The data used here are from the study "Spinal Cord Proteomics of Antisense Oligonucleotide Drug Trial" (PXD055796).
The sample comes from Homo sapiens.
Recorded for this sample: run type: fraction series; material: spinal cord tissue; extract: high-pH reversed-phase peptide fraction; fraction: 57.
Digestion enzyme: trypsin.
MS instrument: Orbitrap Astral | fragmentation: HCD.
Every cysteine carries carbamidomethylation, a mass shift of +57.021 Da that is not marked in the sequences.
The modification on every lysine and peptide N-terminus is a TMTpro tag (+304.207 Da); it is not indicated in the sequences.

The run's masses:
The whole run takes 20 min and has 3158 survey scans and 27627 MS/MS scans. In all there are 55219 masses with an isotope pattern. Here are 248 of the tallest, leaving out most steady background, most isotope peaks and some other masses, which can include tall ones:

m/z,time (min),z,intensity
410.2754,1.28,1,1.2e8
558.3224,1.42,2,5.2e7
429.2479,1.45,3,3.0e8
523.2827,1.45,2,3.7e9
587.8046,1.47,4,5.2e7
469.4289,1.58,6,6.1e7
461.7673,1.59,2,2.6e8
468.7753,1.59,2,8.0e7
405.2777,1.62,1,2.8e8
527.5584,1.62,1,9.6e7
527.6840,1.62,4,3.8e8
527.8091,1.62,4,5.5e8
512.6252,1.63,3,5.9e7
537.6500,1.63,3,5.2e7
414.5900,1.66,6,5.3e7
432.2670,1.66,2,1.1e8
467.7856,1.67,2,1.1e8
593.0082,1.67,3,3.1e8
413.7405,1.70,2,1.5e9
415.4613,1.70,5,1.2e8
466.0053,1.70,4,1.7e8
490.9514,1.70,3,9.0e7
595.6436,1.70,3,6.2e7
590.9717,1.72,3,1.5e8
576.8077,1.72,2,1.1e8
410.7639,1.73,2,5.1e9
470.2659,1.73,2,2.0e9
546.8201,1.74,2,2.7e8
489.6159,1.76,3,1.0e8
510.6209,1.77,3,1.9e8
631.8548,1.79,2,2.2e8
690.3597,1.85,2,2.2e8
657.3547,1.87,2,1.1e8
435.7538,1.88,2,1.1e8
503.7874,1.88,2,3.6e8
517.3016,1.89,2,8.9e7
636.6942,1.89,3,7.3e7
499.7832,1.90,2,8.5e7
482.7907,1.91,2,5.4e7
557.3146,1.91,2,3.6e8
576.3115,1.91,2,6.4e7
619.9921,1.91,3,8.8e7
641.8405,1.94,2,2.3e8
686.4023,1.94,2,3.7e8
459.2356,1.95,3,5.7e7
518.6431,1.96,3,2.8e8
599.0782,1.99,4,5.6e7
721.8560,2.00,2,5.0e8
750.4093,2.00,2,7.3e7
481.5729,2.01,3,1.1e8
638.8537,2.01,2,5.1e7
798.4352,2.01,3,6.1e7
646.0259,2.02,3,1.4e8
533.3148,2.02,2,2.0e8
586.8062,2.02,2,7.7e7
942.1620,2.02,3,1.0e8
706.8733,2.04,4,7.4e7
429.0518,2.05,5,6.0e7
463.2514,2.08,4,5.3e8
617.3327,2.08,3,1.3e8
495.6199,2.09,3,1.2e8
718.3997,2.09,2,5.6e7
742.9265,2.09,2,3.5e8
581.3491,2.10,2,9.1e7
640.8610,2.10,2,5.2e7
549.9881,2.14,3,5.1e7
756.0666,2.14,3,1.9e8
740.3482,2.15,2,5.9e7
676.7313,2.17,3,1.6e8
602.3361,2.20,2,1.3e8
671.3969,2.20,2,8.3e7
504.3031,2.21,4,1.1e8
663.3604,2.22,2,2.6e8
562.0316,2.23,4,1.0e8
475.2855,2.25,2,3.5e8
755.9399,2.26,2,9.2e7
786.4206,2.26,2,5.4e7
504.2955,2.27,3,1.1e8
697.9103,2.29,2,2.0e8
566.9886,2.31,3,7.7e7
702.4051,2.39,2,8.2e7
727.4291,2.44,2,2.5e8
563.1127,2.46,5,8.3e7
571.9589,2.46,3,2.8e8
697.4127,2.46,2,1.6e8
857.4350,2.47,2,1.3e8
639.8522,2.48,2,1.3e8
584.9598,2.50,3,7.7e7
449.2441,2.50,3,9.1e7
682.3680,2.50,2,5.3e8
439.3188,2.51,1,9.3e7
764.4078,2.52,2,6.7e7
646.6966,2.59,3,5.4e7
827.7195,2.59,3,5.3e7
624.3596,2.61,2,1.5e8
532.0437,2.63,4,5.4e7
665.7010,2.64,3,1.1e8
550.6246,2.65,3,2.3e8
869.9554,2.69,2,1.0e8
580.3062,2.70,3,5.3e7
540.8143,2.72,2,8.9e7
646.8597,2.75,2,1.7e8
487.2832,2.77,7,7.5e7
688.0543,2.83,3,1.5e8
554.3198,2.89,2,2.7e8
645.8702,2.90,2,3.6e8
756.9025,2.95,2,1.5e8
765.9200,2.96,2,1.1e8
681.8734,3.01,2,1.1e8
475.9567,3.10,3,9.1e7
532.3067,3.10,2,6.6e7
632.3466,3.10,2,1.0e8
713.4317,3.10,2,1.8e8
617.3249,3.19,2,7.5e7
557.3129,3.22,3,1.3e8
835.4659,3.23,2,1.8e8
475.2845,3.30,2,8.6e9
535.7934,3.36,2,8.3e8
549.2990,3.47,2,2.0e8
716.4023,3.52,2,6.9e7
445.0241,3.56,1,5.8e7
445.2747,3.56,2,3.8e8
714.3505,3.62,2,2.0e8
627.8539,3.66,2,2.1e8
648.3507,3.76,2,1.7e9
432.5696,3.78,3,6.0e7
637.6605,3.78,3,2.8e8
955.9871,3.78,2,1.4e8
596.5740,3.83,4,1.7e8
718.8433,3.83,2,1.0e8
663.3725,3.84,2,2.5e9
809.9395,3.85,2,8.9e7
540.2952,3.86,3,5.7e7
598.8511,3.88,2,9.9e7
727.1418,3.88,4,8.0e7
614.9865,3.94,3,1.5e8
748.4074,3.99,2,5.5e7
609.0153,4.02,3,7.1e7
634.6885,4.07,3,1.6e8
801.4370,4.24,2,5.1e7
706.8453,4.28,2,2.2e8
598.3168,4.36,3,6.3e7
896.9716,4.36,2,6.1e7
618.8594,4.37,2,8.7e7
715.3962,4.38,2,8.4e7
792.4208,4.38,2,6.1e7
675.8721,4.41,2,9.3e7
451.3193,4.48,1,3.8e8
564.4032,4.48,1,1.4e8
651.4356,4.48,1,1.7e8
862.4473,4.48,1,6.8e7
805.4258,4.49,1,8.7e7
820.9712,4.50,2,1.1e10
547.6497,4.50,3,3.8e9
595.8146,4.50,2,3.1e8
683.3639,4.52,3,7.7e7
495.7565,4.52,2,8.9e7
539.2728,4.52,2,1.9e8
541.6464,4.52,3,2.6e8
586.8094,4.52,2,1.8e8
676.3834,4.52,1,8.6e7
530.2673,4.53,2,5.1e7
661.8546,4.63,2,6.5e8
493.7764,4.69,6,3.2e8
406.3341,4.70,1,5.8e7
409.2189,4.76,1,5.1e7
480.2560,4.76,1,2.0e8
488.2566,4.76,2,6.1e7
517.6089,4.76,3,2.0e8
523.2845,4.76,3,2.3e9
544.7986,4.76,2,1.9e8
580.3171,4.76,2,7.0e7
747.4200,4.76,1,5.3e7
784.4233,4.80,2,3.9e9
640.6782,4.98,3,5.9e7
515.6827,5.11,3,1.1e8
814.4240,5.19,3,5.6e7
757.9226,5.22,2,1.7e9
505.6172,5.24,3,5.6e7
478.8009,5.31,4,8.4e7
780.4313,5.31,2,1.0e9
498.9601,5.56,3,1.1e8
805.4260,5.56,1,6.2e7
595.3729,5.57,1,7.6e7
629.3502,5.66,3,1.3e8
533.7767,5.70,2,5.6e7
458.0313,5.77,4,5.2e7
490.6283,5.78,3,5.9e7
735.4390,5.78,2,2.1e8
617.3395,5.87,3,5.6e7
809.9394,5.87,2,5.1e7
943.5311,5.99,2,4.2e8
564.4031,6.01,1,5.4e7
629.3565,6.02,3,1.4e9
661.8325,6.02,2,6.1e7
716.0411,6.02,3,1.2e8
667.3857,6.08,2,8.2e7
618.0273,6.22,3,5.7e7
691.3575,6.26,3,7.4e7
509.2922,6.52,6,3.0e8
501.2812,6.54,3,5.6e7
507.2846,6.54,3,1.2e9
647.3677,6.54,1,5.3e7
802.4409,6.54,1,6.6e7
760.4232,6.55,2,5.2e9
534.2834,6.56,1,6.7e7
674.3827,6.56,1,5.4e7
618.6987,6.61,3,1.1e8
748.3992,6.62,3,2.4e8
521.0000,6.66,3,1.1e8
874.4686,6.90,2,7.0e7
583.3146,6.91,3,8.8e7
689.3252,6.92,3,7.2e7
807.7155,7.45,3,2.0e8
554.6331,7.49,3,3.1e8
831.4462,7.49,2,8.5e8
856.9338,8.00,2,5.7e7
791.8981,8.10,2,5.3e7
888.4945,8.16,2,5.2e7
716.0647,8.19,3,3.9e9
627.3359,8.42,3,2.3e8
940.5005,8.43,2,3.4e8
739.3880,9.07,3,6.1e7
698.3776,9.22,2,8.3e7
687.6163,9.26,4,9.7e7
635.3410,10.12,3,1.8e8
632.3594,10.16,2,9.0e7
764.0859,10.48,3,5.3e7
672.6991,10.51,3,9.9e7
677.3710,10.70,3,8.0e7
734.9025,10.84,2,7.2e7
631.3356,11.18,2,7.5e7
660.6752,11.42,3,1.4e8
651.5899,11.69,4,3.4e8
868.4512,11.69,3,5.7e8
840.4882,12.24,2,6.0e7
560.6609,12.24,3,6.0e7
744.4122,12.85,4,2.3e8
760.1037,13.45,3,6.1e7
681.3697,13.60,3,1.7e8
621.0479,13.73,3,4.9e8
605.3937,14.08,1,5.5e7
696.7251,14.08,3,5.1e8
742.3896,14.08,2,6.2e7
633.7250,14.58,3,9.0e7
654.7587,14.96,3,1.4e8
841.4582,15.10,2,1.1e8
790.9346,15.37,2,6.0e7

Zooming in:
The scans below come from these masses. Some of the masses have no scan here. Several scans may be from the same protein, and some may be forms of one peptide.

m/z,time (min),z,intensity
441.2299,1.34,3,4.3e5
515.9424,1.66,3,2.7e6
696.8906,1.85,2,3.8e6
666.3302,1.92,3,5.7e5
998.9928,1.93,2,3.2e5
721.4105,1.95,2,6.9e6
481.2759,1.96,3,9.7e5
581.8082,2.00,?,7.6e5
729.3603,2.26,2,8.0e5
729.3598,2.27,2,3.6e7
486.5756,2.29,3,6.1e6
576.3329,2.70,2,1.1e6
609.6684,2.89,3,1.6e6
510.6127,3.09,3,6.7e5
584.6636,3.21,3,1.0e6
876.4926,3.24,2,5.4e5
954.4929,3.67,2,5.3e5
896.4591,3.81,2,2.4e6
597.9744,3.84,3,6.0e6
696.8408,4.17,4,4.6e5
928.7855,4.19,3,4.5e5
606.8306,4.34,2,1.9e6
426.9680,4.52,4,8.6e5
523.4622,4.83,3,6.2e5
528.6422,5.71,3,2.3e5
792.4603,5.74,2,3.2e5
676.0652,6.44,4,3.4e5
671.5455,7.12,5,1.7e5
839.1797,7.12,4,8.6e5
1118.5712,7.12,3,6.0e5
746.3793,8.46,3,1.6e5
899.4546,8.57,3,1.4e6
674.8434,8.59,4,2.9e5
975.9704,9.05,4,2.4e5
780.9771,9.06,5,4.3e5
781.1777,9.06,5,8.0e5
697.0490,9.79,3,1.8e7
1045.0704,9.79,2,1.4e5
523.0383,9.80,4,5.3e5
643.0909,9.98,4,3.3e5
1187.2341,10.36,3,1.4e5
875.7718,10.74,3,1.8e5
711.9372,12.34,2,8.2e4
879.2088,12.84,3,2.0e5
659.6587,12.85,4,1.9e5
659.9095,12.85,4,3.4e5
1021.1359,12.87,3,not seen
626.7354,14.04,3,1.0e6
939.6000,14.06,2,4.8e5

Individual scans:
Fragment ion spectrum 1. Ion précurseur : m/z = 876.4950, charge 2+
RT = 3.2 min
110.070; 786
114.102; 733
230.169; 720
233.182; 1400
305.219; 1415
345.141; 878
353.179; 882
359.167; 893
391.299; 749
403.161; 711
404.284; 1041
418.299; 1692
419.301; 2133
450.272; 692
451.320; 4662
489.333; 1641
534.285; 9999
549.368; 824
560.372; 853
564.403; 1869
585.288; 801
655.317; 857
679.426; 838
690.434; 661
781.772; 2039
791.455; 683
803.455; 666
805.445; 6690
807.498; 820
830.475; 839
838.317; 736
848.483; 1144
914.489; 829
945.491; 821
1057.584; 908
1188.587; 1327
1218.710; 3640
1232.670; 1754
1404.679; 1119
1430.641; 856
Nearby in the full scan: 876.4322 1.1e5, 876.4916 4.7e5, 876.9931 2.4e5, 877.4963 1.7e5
Rank 1: NDPSVQQDIK
Estimated confidence: 99%
Protein: Endoplasmic reticulum chaperone BiP (HSPA5, P11021)
Explained peaks: 451.320 y1; 534.285 b2; 564.403 y2; 679.426 y3; 807.498 y4; 945.491 b6; 1188.587 b8; 1218.710 y8

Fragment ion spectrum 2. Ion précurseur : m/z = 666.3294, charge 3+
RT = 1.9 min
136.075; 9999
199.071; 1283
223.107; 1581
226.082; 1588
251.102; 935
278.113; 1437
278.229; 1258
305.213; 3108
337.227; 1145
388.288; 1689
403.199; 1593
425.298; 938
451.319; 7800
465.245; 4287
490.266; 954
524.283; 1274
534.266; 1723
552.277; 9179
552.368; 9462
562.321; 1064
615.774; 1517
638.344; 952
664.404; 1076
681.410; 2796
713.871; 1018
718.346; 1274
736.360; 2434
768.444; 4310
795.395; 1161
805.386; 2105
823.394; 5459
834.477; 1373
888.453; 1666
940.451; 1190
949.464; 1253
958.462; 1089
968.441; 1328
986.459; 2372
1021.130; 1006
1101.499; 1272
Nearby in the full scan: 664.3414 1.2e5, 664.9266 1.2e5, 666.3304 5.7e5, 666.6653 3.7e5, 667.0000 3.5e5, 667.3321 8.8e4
Rank 1: CSPSSYNESETK
Estimated confidence: 99%
Protein: Kinesin-1 heavy chain (KIF5B, P33176)
Explained peaks: 136.075 Y immonium; 223.107 internal SY-CO; 251.102 internal SY; 278.113 internal YN; 305.213 tag ion; 451.319 y1; 465.245 b1; 524.283 a2; 534.266 b2-H2O; 552.277 b2; 552.368 y2; 681.410 y3; 718.346 b4-H2O; 736.360 b4; 768.444 y4; 795.395 a5; 805.386 b5-H2O; 823.394 b5; 958.462 a6; 968.441 b6-H2O; 986.459 b6

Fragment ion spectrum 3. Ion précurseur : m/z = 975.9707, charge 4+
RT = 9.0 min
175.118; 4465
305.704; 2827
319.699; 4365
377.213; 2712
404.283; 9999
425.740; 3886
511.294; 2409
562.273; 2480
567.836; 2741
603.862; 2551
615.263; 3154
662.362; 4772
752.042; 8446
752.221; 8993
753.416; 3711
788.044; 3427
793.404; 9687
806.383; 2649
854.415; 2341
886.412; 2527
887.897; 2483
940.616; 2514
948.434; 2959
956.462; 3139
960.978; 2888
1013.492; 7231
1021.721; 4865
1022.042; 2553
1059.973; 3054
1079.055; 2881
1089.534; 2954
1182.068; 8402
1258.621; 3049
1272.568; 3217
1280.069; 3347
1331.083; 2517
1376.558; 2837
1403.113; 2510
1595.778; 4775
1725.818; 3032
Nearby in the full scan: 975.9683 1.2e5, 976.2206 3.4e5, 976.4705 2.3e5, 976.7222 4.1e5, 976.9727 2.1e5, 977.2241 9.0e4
Rank 1: VPHDPVALEEHFRDDDEGPVSNQGYMPYLNR
Estimated confidence: 90%
Protein: Switch-associated protein 70 (SWAP70, Q9UH65)
Explained peaks: 175.118 y1; 319.699 b3++; 377.213 b4++; 404.283 b1; 425.740 b5++; 662.362 y5; 753.416 b4; 793.404 y6; 956.462 y7; 1013.492 y8; 1182.068 b18++; 1595.778 y14

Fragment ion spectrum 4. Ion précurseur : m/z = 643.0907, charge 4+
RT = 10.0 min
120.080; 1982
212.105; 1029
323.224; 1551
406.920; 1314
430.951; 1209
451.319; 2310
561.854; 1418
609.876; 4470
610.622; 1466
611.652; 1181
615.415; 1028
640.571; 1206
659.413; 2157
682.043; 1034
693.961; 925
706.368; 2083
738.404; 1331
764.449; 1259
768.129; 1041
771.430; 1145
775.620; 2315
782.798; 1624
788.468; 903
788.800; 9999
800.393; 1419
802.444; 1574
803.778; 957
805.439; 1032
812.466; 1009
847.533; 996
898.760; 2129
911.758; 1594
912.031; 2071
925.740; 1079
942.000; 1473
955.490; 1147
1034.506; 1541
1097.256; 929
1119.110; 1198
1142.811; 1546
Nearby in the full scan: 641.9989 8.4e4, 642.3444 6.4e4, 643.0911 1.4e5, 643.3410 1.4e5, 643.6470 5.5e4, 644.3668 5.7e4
Rank 1: DATNVGDEGGFAPNILENK
Estimated confidence: 60%
Protein: Alpha-enolase (ENO1, P06733), if the peptide is right
Explained peaks: 120.080 F immonium; 451.319 y1; 706.368 b4; 805.439 b5

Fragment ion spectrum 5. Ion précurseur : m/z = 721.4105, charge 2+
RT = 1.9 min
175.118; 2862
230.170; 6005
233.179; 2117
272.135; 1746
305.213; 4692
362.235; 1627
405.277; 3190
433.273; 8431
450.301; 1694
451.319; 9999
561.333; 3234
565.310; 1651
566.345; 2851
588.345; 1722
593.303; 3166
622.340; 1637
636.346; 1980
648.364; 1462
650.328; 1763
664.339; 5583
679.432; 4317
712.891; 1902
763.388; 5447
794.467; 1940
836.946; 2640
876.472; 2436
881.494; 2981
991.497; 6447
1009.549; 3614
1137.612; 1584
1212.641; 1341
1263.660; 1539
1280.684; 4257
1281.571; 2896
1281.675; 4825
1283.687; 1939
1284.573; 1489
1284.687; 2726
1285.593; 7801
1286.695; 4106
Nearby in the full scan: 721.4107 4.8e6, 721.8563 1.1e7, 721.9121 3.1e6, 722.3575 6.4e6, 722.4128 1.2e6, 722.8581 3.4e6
Rank 1: QQSDLDK
Estimated confidence: 99%
Protein: NADP-dependent malic enzyme, mitochondrial (ME3, Q16798)
Explained peaks: 305.213 tag ion; 405.277 a1; 433.273 b1; 451.319 y1; 561.333 b2; 566.345 y2; 648.364 b3; 679.432 y3; 712.891 parent-NH3++; 763.388 b4; 794.467 y4; 876.472 b5; 881.494 y5; 991.497 b6; 1009.549 y6

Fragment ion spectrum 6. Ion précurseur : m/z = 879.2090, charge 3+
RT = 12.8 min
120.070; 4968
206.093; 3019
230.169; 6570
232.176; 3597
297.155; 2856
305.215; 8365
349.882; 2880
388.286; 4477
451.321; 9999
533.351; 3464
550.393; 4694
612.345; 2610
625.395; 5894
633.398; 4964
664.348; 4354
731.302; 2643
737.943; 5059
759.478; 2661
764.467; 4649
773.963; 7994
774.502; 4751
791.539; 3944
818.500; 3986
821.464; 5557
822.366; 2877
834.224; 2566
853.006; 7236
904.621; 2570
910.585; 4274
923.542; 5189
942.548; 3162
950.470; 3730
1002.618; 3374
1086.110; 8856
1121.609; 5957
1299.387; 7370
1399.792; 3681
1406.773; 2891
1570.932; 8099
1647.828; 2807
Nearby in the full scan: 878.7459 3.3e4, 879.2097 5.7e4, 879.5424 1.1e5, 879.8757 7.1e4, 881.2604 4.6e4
Rank 1: NTLKPSPQAWLQLVK
Estimated confidence: 99%
Protein: E3 ubiquitin-protein ligase RNF213 (RNF213, Q63HN8)
Explained peaks: 297.155 internal PQA; 305.215 tag ion; 451.321 y1; 533.351 b4++; 550.393 y2; 625.395 b6++; 633.398 b3; 737.943 b8++; 764.467 b9-H2O++; 774.502 y4-NH3; 791.539 y4; 904.621 y5; 1570.932 y11

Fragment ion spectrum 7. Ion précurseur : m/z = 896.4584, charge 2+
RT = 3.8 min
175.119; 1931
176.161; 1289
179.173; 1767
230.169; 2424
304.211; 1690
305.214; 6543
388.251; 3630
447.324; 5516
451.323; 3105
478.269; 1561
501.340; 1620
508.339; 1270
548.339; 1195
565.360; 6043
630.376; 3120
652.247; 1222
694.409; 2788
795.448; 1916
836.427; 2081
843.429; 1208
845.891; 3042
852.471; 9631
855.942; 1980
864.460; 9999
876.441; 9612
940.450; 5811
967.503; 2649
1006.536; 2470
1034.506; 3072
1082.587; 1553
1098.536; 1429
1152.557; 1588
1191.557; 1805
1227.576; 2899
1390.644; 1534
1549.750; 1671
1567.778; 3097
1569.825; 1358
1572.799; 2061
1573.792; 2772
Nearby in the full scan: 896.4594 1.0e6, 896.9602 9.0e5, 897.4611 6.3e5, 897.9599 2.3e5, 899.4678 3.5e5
Rank 1: M(ox)IEMDGTENK
Estimated confidence: 98%
Protein: Alpha-enolase (ENO1, P06733)
Explained peaks: 305.214 tag ion; 451.323 y1; 501.340 b2-CH4SO; 548.339 y2-NH3; 565.360 y2; 630.376 b3-CH4SO; 694.409 y3; 795.448 y4; 852.471 y5; 864.460 parent-CH4SO++; 876.441 b5-CH4SO; 940.450 b5; 967.503 y6; 1098.536 y7; 1227.576 b8

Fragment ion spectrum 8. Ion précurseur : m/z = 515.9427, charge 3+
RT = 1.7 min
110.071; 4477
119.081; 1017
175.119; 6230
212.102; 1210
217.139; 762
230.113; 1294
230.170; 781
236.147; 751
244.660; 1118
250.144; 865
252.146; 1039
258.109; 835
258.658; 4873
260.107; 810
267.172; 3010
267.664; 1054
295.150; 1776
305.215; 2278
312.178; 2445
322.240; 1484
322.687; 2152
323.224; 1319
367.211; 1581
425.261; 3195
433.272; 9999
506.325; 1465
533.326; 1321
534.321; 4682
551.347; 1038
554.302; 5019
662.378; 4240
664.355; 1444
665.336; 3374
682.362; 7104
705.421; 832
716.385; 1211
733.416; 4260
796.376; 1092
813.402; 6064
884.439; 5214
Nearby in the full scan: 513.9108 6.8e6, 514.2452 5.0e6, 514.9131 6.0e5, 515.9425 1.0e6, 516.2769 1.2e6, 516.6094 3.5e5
Rank 1: QTQAMQELHR
Estimated confidence: 99%
Protein: GTPase IMAP family member 4 (GIMAP4, Q9NUV9)
Explained peaks: 110.071 H immonium; 175.119 y1; 212.102 internal TQ-H2O; 230.113 internal TQ; 258.109 internal QE; 260.107 internal MQ; 295.150 y2-NH3; 305.215 tag ion; 312.178 y2; 425.261 y3; 433.272 b1; 506.325 a2; 534.321 b2; 554.302 y4; 662.378 b3; 664.355 y5-H2O; 665.336 y5-NH3; 682.362 y5; 705.421 a4; 716.385 b4-NH3; 733.416 b4; 796.376 y6-NH3; 813.402 y6; 884.439 y7

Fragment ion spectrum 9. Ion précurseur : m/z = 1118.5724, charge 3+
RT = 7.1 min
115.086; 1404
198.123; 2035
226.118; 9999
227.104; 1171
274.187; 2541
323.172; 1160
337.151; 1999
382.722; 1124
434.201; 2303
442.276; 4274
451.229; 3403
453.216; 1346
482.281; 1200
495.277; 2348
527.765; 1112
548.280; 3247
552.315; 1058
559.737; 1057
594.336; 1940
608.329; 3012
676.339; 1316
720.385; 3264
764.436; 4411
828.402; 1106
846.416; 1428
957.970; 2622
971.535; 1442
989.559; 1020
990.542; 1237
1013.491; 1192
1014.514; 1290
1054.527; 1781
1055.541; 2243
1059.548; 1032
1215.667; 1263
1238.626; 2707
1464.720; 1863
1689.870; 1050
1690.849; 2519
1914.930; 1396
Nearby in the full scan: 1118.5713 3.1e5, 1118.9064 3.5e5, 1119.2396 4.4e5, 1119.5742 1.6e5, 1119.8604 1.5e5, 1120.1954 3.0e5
Rank 1: HPPQPQPQPQPQPQPEPSPWGPLDDVR
Estimated confidence: 90%
Protein: Protein MMP24OS (MMP24OS, A0A0U1RRL7)
Explained peaks: 274.187 y2; 323.172 internal PPQ; 382.722 b4++; 442.276 b1; 451.229 internal PQPQ; 495.277 b6++; 527.765 y9++; 548.280 internal PPQPQ; 676.339 internal PQPQPQ; 720.385 b10++; 764.436 b4; 957.970 y17++; 971.535 b6-H2O; 989.559 b6; 1013.491 y18-NH3++; 1054.527 y9; 1238.626 y11; 1464.720 y13; 1914.930 y17

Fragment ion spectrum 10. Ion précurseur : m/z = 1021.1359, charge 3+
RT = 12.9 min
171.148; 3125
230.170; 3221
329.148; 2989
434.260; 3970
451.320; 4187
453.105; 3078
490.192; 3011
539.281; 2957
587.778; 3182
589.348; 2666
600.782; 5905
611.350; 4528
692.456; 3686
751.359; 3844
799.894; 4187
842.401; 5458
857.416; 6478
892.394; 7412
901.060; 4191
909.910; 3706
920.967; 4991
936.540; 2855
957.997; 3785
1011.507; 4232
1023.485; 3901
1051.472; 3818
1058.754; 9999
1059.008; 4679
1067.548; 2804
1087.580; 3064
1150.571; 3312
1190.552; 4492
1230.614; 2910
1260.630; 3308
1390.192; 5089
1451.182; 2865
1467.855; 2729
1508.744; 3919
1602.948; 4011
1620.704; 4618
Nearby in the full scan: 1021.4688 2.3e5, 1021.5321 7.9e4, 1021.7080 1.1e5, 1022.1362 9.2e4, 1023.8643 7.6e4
Rank 1: YNQM(ox)DDLLADFDSPCVMDCK
Estimated confidence: 60%
Protein: Inositol-trisphosphate 3-kinase B (ITPKB, P27987), if the peptide is right
Explained peaks: 451.320 y1; 611.350 y2; 857.416 b4

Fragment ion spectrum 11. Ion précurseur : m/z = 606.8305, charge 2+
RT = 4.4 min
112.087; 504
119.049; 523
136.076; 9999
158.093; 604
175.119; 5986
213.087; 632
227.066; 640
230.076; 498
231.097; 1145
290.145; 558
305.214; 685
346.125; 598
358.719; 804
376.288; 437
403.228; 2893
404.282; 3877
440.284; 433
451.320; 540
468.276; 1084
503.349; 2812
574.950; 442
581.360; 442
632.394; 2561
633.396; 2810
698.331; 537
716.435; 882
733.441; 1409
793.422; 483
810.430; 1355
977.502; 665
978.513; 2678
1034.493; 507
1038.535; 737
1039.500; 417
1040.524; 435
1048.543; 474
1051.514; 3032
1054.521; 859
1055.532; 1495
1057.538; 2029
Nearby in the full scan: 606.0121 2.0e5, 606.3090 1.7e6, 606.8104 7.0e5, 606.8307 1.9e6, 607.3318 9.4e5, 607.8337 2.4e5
Rank 1: YLNDLDR
Estimated confidence: 98%
Protein: Guanine nucleotide-binding protein G(i) subunit alpha-1 (GNAI1, P63096) (or a close relative)
Explained peaks: 112.087 R-NH3 immonium; 136.076 Y immonium; 158.093 y1-NH3; 175.119 y1; 230.076 internal ND; 290.145 y2; 305.214 tag ion; 403.228 y3; 440.284 a1; 468.276 b1; 581.360 b2; 810.430 b4; 1038.535 b6

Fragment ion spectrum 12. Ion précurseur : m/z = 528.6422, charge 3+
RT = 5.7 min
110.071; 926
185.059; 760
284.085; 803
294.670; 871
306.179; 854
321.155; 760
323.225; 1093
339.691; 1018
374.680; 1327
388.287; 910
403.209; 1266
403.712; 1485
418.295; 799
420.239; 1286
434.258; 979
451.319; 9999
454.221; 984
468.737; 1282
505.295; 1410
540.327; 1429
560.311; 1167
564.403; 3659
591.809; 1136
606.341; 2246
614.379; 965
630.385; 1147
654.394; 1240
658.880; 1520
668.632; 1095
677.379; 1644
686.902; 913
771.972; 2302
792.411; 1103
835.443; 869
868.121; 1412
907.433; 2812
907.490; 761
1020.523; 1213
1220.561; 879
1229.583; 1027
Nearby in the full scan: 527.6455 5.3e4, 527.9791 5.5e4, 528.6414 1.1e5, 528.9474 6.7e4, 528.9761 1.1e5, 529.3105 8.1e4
Rank 1: EATADDLIK
Estimated confidence: 99%
Protein: DNA damage-binding protein 1 (DDB1, Q16531)
Explained peaks: 434.258 b1; 451.319 y1; 505.295 b2; 540.327 y7++; 564.403 y2; 606.341 b3; 677.379 b4; 792.411 b5; 907.433 b6; 1020.523 b7

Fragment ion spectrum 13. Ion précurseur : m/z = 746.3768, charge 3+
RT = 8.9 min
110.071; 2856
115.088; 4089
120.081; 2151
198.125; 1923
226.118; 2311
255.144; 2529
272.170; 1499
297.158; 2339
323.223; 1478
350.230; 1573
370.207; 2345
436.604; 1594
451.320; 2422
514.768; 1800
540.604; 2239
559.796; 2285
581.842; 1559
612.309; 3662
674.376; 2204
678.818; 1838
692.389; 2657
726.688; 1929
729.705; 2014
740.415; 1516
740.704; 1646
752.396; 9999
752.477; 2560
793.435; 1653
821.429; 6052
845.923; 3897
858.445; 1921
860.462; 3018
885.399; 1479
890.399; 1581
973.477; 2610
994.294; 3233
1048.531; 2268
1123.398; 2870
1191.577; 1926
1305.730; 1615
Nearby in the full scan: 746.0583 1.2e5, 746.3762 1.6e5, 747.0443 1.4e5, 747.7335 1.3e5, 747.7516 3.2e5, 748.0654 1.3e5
Rank 1: GSVGSEPQAFDVFPENPR
Estimated confidence: 90%
Protein: Proline-rich transmembrane protein 3 (PRRT3, Q5FWE3)
Explained peaks: 120.081 F immonium; 255.144 y2-NH3; 272.170 y2; 297.158 internal PQA; 612.309 y5; 674.376 b5-H2O; 692.389 b5; 740.704 parent-NH3+++; 793.435 a6; 821.429 b6; 858.445 y7; 973.477 y8; 1191.577 y10

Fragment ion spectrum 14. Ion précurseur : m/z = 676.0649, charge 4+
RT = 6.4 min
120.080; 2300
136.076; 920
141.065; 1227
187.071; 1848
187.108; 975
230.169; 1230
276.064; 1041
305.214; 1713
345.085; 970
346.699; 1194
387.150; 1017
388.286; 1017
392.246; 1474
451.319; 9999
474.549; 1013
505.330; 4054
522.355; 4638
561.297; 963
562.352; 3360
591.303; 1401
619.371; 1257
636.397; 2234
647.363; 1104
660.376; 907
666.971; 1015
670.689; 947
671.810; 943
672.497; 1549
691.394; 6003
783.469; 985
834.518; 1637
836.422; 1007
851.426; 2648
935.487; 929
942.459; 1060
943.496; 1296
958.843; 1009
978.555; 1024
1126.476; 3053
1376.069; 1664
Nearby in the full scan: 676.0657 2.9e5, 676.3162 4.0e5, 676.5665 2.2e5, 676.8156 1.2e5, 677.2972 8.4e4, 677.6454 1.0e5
Rank 1: SLGECCDVEDSTTCFNAK
Estimated confidence: 99%
Protein: Vitamin D-binding protein (GC, P02774)
Explained peaks: 120.080 F immonium; 187.071 internal GE; 276.064 internal CD; 305.214 tag ion; 392.246 b1; 451.319 y1; 505.330 b2; 522.355 y2; 562.352 b3; 619.371 y3-NH3; 636.397 y3; 671.810 parent-NH3++++; 691.394 b4; 783.469 y4; 851.426 b5; 943.496 y5; 1126.476 b7

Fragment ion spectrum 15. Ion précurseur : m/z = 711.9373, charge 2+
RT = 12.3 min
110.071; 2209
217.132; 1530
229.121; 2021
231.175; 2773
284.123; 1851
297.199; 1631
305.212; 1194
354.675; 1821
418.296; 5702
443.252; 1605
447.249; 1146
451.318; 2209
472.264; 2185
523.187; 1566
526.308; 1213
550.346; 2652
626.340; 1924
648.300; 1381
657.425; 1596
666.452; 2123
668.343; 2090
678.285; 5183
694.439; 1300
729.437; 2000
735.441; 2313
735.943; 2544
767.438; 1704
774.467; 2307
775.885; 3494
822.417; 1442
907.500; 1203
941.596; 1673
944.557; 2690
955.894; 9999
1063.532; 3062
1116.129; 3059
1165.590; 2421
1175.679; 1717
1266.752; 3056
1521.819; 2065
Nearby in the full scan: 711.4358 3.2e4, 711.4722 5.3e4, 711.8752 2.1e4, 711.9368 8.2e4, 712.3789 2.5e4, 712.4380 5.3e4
Rank 1: no reliable match

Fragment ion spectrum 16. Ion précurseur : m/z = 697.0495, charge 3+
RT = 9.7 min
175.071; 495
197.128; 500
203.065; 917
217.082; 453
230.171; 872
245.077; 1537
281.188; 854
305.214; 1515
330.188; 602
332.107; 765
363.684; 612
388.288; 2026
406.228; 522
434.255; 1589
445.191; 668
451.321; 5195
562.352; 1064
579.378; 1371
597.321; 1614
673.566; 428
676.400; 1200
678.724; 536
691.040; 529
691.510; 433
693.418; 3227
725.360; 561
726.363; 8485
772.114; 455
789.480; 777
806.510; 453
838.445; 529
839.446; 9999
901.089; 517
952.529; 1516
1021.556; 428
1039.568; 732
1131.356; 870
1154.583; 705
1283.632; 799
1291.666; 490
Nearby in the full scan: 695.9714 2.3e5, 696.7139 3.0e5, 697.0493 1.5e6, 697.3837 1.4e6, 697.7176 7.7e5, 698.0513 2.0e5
Rank 1: EYELLSDELNQK
Estimated confidence: 99%
Protein: Kinesin-1 heavy chain (KIF5B, P33176)
Explained peaks: 175.071 internal SD-CO; 203.065 internal SD; 217.082 internal DE-CO; 245.077 internal DE; 305.214 tag ion; 332.107 internal SDE; 434.255 b1; 445.191 internal LSDE; 451.321 y1; 562.352 y2-NH3; 579.378 y2; 597.321 b2; 676.400 y3-NH3; 691.040 parent-H2O+++; 693.418 y3; 726.363 b3; 789.480 y4-NH3; 806.510 y4; 839.446 b4; 952.529 b5; 1021.556 b6-H2O; 1039.568 b6; 1154.583 b7; 1283.632 b8

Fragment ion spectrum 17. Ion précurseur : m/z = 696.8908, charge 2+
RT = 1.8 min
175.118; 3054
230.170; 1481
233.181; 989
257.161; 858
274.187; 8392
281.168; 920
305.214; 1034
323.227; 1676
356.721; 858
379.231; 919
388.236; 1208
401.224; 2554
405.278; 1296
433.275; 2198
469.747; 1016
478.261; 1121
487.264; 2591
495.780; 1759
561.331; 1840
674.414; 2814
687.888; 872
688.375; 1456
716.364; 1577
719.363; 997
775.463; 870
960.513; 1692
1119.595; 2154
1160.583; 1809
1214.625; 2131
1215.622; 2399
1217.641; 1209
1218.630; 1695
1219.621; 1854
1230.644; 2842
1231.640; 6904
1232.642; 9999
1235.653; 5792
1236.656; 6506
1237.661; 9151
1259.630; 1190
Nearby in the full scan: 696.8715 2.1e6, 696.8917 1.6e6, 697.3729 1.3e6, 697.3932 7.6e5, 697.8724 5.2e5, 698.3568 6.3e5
Rank 1: QQLTNTEVR
Estimated confidence: 99%
Protein: Dynamin-like GTPase OPA1, mitochondrial (OPA1, O60313)
Explained peaks: 175.118 y1; 257.161 y2-NH3; 274.187 y2; 305.214 tag ion; 405.278 a1; 433.275 b1; 561.331 b2; 674.414 b3; 687.888 parent-H2O++; 688.375 parent-NH3++; 719.363 y6; 775.463 b4; 960.513 y8; 1119.595 b7

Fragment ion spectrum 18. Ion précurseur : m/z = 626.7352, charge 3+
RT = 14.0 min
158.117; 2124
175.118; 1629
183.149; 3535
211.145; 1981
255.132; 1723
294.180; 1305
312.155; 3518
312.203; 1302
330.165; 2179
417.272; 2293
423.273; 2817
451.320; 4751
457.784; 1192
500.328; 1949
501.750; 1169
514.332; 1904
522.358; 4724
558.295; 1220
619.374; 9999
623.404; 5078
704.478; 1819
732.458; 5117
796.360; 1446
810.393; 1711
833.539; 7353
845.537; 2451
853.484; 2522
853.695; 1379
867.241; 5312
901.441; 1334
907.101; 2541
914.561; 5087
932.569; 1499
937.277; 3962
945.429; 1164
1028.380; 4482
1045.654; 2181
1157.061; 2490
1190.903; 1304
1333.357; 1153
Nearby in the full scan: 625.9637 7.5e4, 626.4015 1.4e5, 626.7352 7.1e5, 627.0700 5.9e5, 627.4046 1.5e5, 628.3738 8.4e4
Rank 1: ISNILSLPITAK
Estimated confidence: 99%
Protein: Tenascin-R (TNR, Q92752)
Explained peaks: 183.149 internal LP-CO; 211.145 internal LP; 312.203 y3++; 417.272 y5++; 451.320 y1; 522.358 y2; 619.374 b3; 623.404 y3; 732.458 b4; 833.539 y5; 845.537 b5; 914.561 b6-H2O; 932.569 b6; 1045.654 b7

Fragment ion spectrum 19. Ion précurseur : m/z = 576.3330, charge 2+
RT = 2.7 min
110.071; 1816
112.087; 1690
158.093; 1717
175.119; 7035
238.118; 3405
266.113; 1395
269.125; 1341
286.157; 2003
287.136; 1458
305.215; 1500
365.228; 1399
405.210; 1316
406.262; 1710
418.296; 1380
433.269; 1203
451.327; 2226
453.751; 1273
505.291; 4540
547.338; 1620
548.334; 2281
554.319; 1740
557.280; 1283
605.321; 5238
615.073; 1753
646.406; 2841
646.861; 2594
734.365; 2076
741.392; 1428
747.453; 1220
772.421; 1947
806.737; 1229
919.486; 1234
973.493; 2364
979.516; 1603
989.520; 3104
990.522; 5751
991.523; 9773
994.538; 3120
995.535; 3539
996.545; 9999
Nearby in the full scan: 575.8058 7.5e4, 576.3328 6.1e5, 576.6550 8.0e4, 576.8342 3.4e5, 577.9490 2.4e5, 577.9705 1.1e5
Rank 1: LEVTTER
Estimated confidence: 95%
Protein: Tenascin-R (TNR, Q92752)
Explained peaks: 112.087 R-NH3 immonium; 158.093 y1-NH3; 175.119 y1; 287.136 y2-NH3; 305.215 tag ion; 405.210 y3; 418.296 b1; 547.338 b2; 605.321 y5; 646.406 b3; 734.365 y6; 747.453 b4

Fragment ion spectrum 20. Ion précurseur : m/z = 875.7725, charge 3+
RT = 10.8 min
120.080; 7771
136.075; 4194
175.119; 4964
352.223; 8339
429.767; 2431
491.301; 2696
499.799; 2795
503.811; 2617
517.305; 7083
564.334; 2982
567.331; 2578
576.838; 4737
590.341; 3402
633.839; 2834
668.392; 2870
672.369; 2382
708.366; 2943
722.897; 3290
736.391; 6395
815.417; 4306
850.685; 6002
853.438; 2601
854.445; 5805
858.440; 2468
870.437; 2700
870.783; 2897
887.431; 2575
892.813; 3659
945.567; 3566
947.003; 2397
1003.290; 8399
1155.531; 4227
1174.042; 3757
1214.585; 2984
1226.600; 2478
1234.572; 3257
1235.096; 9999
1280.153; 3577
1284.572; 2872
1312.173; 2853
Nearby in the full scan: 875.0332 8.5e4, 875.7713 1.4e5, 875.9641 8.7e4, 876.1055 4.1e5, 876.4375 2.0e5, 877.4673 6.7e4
Rank 1: RIEIESFYEGEDFSETLTR
Estimated confidence: 70%
Protein: Endoplasmic reticulum chaperone BiP (HSPA5, P11021), if the peptide is right
Explained peaks: 120.080 F immonium; 136.075 Y immonium; 175.119 y1; 352.223 b3++; 590.341 b7++; 736.391 b9++; 853.438 y7; 945.567 b5

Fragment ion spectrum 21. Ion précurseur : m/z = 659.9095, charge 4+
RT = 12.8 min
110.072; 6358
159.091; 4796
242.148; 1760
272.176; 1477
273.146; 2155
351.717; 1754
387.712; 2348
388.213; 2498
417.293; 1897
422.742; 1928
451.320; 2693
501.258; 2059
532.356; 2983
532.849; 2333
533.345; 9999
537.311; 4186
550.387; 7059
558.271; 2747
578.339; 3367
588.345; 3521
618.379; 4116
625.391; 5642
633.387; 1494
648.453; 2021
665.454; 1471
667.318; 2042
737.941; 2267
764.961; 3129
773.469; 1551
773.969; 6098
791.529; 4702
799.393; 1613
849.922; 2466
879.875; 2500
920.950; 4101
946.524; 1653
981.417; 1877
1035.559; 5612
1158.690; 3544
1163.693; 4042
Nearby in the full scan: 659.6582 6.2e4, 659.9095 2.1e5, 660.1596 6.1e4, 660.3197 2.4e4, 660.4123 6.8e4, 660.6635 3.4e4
Rank 1: NTLKPSPQAWLQLVK with an M+1 precursor
Estimated confidence: 99%
Protein: E3 ubiquitin-protein ligase RNF213 (RNF213, Q63HN8)
Explained peaks: 159.091 W immonium; 451.320 y1; 533.345 b4++; 550.387 y2; 625.391 b6++; 633.387 b3; 667.318 internal PSPQAW; 737.941 b8++; 764.961 b9-NH3++; 773.469 b9++; 773.969 b9++ isotope; 791.529 y4

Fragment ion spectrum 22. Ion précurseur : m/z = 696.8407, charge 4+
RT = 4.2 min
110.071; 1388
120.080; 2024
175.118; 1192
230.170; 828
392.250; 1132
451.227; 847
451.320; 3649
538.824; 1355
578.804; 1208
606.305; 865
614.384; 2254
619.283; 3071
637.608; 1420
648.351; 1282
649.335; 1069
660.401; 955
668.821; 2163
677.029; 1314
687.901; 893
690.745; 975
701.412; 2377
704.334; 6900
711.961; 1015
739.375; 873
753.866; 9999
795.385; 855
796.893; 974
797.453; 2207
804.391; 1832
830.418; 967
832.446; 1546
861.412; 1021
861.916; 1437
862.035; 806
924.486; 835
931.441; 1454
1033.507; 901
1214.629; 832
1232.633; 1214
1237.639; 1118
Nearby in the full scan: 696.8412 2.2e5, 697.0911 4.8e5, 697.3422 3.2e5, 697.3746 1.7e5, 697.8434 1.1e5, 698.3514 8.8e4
Rank 1: STEDRDNDVAVTNCAMSYK
Estimated confidence: 99%
Protein: Tenascin-R (TNR, Q92752)
Explained peaks: 392.250 b1; 451.320 y1; 614.384 y2; 619.283 b8++; 668.821 b9++; 701.412 y3; 704.334 b10++; 753.866 b11++; 795.385 b12-H2O++; 804.391 b12++; 832.446 y4; 861.412 b13++; 861.916 b13++ isotope

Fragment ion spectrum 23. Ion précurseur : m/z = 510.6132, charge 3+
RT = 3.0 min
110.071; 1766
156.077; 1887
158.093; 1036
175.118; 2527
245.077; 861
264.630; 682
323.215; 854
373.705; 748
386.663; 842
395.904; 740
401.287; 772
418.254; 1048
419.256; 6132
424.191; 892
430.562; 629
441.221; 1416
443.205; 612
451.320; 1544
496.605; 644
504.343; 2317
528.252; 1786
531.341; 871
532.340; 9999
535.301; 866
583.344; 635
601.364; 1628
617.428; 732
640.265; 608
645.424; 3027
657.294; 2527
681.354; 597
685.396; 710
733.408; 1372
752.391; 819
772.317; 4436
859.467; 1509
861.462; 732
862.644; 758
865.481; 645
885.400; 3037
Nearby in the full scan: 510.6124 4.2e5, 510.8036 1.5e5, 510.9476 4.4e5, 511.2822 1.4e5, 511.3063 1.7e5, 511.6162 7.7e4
Rank 1: NLILDESHER
Estimated confidence: 99%
Protein: U6 snRNA-associated Sm-like protein LSm8 (LSM8, O95777)
Explained peaks: 110.071 H immonium; 158.093 y1-NH3; 175.118 y1; 245.077 internal DE; 264.630 y4++; 386.663 y6++; 419.256 b1; 424.191 y3-NH3; 441.221 y3; 443.205 y7++; 504.343 a2; 528.252 y4; 532.340 b2; 617.428 a3; 640.265 y5-NH3; 645.424 b3; 657.294 y5; 772.317 y6; 885.400 y7

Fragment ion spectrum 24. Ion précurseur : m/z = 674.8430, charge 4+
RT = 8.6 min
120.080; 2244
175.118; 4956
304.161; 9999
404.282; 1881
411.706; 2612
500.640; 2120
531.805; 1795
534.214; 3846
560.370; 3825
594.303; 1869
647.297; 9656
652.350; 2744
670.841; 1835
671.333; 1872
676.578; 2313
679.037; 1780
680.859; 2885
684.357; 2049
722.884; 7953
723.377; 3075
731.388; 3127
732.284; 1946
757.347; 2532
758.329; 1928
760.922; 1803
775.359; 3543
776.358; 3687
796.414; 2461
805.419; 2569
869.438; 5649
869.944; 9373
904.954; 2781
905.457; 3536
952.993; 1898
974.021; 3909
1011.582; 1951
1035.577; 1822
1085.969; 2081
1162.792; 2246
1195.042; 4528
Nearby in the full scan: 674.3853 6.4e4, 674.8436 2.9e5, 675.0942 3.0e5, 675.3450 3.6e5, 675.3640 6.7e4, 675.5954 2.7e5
Rank 1: VGVVQYSHEGTFEAIQLDDER
Estimated confidence: 99%
Protein: Collagen alpha-2(VI) chain (COL6A2, P12110)
Explained peaks: 120.080 F immonium; 175.118 y1; 304.161 y2; 404.282 b1; 534.214 y4; 560.370 b3; 647.297 y5; 652.350 b9++; 680.859 b10++; 731.388 b11++; 757.347 y6-H2O; 758.329 y6-NH3; 775.359 y6; 869.438 b13++; 869.944 b13++ isotope; 904.954 b14++; 905.457 b14++ isotope; 952.993 b15-NH3++

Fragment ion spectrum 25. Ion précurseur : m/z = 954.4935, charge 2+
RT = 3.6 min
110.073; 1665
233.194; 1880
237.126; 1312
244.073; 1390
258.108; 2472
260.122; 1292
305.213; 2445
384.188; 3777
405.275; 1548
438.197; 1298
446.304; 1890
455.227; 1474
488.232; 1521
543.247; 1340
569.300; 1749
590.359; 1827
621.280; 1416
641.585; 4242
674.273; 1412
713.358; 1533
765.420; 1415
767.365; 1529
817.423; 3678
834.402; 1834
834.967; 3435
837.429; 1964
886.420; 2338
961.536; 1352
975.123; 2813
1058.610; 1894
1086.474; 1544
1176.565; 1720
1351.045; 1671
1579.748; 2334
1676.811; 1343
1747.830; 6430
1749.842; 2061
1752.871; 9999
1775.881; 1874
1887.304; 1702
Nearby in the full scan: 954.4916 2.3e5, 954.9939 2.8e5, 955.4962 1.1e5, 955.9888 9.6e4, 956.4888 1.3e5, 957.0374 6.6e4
Rank 1: QGQFLGSETSPAPER
Estimated confidence: 60%
Protein: Inositol-trisphosphate 3-kinase B (ITPKB, P27987), if the peptide is right
Explained peaks: 305.213 tag ion; 384.188 y3-NH3; 405.275 a1; 455.227 y4-NH3; 569.300 y5; 590.359 a3; 765.420 b4; 886.420 y8

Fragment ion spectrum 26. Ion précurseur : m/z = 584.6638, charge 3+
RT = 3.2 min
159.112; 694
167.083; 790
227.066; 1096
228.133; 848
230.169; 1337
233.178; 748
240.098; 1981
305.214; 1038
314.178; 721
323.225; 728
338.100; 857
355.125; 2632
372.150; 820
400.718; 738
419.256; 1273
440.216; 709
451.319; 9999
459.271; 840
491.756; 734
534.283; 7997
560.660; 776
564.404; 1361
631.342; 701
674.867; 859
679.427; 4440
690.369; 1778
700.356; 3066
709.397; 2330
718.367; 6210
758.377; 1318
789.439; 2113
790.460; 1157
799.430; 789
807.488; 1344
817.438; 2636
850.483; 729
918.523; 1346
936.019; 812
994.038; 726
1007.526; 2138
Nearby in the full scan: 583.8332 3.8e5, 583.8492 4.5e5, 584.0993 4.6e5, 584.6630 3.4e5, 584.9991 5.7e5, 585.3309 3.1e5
Same neutral mass as scan 1, at another charge and at about the same time. The peaks in common include scan 1's b2, y1, y2, y3 and y4.
Rank 1: NDPSVQQDIK
Estimated confidence: 99%
Protein: Endoplasmic reticulum chaperone BiP (HSPA5, P11021)
Explained peaks: 228.133 internal VQ; 305.214 tag ion; 372.150 internal QQD; 419.256 b1; 451.319 y1; 459.271 y5-H2O++; 534.283 b2; 564.404 y2; 631.342 b3; 679.427 y3; 690.369 a4; 700.356 b4-H2O; 718.367 b4; 789.439 a5; 790.460 y4-NH3; 799.430 b5-H2O; 807.488 y4; 817.438 b5; 918.523 y5-NH3

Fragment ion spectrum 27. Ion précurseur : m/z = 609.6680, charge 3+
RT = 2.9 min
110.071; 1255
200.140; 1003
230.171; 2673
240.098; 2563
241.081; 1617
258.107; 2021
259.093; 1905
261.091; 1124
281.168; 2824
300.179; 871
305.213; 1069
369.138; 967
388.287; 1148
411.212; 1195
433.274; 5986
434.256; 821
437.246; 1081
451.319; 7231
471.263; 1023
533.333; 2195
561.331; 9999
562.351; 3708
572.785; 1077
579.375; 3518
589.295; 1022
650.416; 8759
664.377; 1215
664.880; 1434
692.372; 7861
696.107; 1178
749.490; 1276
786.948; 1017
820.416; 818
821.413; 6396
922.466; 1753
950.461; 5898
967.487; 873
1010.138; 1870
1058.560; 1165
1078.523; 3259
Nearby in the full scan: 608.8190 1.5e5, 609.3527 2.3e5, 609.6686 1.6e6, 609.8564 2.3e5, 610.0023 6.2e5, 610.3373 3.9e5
Rank 1: QQMEEQVAQK
Estimated confidence: 99%
Protein: Switch-associated protein 70 (SWAP70, Q9UH65)
Explained peaks: 240.098 internal EQ-H2O; 241.081 internal EE-H2O; 258.107 internal EQ; 259.093 internal EE; 261.091 internal ME; 305.213 tag ion; 433.274 b1; 451.319 y1; 533.333 a2; 561.331 b2; 562.351 y2-NH3; 579.375 y2; 650.416 y3; 664.377 a3; 692.372 b3; 749.490 y4; 821.413 b4; 922.466 a5; 950.461 b5; 1078.523 b6

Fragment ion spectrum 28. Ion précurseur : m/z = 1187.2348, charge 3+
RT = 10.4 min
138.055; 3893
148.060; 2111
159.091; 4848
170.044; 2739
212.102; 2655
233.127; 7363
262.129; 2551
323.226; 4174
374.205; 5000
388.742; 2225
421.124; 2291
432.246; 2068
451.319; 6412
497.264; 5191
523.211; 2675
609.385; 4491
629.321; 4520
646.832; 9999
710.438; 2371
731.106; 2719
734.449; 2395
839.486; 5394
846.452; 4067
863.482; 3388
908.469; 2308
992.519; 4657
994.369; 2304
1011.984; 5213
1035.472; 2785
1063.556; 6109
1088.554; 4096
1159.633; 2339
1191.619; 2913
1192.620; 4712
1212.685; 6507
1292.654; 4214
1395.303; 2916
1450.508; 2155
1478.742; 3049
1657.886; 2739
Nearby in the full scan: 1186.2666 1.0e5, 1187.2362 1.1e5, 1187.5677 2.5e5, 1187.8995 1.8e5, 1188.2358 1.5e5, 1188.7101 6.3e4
Rank 1: QVTTEEAQTWCMENGDYPYLETSAK
Estimated confidence: 99%
Protein: Ras-related protein Rab-9B (RAB9B, Q9NP90)
Explained peaks: 159.091 W immonium; 374.205 internal PYL; 451.319 y1; 609.385 y3; 710.438 y4; 734.449 b4; 839.486 y5; 846.452 b5-NH3; 863.482 b5; 992.519 b6; 1063.556 b7; 1191.619 b8; 1212.685 y8; 1292.654 b9; 1478.742 b10

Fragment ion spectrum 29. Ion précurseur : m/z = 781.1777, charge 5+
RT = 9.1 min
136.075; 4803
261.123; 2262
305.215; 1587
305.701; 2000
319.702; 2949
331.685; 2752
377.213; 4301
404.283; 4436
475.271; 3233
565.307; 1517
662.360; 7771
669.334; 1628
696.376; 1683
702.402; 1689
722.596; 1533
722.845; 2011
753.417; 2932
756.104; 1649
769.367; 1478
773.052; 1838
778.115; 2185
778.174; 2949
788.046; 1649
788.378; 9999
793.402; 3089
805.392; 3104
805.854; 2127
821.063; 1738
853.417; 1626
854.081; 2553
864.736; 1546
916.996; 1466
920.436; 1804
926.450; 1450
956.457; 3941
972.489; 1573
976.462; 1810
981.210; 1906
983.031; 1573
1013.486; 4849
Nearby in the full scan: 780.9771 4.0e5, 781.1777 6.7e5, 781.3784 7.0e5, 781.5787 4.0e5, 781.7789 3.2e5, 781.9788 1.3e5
Rank 1: VPHDPVALEEHFRDDDEGPVSNQGYMPYLNR with an M+1 precursor
Estimated confidence: 90%
Protein: Switch-associated protein 70 (SWAP70, Q9UH65)
Explained peaks: 136.075 Y immonium; 261.123 internal PY; 305.215 tag ion; 319.702 b3++; 331.685 y5++; 377.213 b4++; 404.283 b1; 475.271 b6++; 565.307 y4; 662.360 y5; 696.376 b10++; 753.417 b4; 769.367 b17+++; 788.378 b18+++; 793.402 y6; 956.457 y7; 1013.486 y8

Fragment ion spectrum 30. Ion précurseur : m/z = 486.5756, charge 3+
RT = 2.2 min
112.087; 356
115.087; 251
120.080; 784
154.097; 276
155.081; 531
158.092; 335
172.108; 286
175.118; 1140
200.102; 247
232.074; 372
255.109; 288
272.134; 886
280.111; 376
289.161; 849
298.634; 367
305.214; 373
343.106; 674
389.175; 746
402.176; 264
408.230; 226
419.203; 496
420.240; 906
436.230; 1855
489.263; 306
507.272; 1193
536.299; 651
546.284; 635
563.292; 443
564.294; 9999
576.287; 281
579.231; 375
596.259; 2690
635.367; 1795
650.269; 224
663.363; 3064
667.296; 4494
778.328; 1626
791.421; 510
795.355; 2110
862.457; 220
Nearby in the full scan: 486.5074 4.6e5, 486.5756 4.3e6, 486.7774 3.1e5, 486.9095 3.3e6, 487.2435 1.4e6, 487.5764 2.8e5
Rank 1: DSGVQACFNR
Estimated confidence: 99%
Protein: Guanine nucleotide-binding protein G(i) subunit alpha-1 (GNAI1, P63096)
Explained peaks: 112.087 R-NH3 immonium; 120.080 F immonium; 158.092 y1-NH3; 172.108 internal QA-CO; 175.118 y1; 200.102 internal QA; 232.074 internal AC; 272.134 y2-NH3; 289.161 y2; 298.634 y4++; 305.214 tag ion; 419.203 y3-NH3; 420.240 b1; 436.230 y3; 489.263 b2-H2O; 507.272 b2; 536.299 a3; 546.284 b3-H2O; 564.294 b3; 579.231 y4-NH3; 596.259 y4; 635.367 a4; 650.269 y5-NH3; 663.363 b4; 667.296 y5; 778.328 y6-NH3; 791.421 b5; 795.355 y6; 862.457 b6

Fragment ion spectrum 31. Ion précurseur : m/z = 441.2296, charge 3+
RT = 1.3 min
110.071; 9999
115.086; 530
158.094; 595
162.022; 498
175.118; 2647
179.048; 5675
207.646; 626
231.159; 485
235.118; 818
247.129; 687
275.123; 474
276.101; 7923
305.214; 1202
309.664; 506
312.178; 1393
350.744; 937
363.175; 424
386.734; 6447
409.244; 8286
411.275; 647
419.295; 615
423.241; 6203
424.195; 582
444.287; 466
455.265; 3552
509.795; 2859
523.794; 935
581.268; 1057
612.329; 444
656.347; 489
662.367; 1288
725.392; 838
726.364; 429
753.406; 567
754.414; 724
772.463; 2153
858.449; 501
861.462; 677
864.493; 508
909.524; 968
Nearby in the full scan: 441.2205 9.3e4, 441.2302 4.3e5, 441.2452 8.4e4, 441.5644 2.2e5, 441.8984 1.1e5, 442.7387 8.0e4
Rank 1: RVPDHHPC
Estimated confidence: 98%
Protein: T-complex protein 1 subunit beta (CCT2, P78371)
Explained peaks: 110.071 H immonium; 179.048 y1; 231.159 b1++; 235.118 internal HP; 247.129 internal HH-CO; 275.123 internal HH; 276.101 y2; 305.214 tag ion; 386.734 b4++; 455.265 b5++; 523.794 b6++; 772.463 b4; 909.524 b5

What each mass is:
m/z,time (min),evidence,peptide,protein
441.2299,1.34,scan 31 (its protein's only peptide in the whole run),RVPDHHPC,CCT2 (rests on one peptide)
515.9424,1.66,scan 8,QTQAMQELHR,GIMAP4
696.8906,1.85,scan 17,QQLTNTEVR,OPA1
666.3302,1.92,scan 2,CSPSSYNESETK,KIF5B
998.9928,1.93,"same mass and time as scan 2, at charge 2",CSPSSYNESETK,KIF5B
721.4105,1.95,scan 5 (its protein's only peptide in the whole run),QQSDLDK,ME3 (rests on one peptide)
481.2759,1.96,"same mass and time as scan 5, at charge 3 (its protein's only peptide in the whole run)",QQSDLDK,ME3 (rests on one peptide)
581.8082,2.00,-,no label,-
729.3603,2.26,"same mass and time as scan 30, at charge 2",DSGVQACFNR,GNAI1
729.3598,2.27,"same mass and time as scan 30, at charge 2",DSGVQACFNR,GNAI1
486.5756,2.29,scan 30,DSGVQACFNR,GNAI1
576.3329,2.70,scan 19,LEVTTER,TNR
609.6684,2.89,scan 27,QQMEEQVAQK,SWAP70
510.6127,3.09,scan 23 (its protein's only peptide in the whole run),NLILDESHER,LSM8 (rests on one peptide)
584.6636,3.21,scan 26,NDPSVQQDIK,HSPA5
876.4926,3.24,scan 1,NDPSVQQDIK,HSPA5
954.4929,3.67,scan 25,QGQFLGSETSPAPER (uncertain),"ITPKB, if the peptide is right"
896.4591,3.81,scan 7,M(ox)IEMDGTENK,ENO1
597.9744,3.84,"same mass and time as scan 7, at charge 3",M(ox)IEMDGTENK,ENO1
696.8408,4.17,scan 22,STEDRDNDVAVTNCAMSYK,TNR
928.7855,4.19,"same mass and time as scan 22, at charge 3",STEDRDNDVAVTNCAMSYK,TNR
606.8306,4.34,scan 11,YLNDLDR,GNAI1 (or a close relative)
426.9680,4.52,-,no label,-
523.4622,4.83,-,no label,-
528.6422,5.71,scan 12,EATADDLIK,DDB1
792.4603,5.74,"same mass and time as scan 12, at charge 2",EATADDLIK,DDB1
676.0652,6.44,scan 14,SLGECCDVEDSTTCFNAK,GC
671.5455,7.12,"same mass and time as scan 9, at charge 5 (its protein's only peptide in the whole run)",HPPQPQPQPQPQPQPEPSPWGPLDDVR,MMP24OS (rests on one peptide)
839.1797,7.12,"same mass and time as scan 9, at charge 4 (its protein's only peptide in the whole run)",HPPQPQPQPQPQPQPEPSPWGPLDDVR,MMP24OS (rests on one peptide)
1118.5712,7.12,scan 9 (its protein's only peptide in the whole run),HPPQPQPQPQPQPQPEPSPWGPLDDVR,MMP24OS (rests on one peptide)
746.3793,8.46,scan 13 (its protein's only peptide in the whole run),GSVGSEPQAFDVFPENPR,PRRT3 (rests on one peptide)
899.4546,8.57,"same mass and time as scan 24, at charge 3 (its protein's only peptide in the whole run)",VGVVQYSHEGTFEAIQLDDER,COL6A2 (rests on one peptide)
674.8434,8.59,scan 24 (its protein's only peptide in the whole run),VGVVQYSHEGTFEAIQLDDER,COL6A2 (rests on one peptide)
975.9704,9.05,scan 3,VPHDPVALEEHFRDDDEGPVSNQGYMPYLNR,SWAP70
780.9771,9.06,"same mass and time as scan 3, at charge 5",VPHDPVALEEHFRDDDEGPVSNQGYMPYLNR,SWAP70
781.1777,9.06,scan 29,VPHDPVALEEHFRDDDEGPVSNQGYMPYLNR with an M+1 precursor,SWAP70
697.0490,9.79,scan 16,EYELLSDELNQK,KIF5B
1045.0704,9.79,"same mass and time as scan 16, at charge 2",EYELLSDELNQK,KIF5B
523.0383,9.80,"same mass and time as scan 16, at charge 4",EYELLSDELNQK,KIF5B
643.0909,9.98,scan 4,DATNVGDEGGFAPNILENK (uncertain),"ENO1, if the peptide is right"
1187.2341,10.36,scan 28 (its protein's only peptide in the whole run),QVTTEEAQTWCMENGDYPYLETSAK,RAB9B (rests on one peptide)
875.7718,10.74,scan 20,RIEIESFYEGEDFSETLTR (uncertain),"HSPA5, if the peptide is right"
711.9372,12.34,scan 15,no label,-
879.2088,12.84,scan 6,NTLKPSPQAWLQLVK,RNF213
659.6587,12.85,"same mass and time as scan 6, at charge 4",NTLKPSPQAWLQLVK,RNF213
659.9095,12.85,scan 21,NTLKPSPQAWLQLVK with an M+1 precursor,RNF213
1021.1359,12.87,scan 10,YNQM(ox)DDLLADFDSPCVMDCK (uncertain),"ITPKB, if the peptide is right"
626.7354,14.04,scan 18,ISNILSLPITAK,TNR
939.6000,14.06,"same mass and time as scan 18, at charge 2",ISNILSLPITAK,TNR

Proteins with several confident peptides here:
- Scans 2 and 16: 2 peptides of Kinesin-1 heavy chain (KIF5B, P33176). These scans cover residues 302-313 and 515-526 of its 963 residues.
- Scans 3, 27 and 29: 2 peptides of Switch-associated protein 70 (SWAP70, Q9UH65). These scans cover residues 45-75 and 399-408 of its 585 residues.
- Scans 11 and 30: 2 peptides of Guanine nucleotide-binding protein G(i) subunit alpha-1 (GNAI1, P63096). These scans cover residues 133-142 and 155-161 of its 354 residues. 1 of the peptides could also come from a close relative.
- Scans 18, 19 and 22: 3 peptides of Tenascin-R (TNR, Q92752). These scans cover residues 33-39, 399-410 and 1277-1295 of its 1358 residues.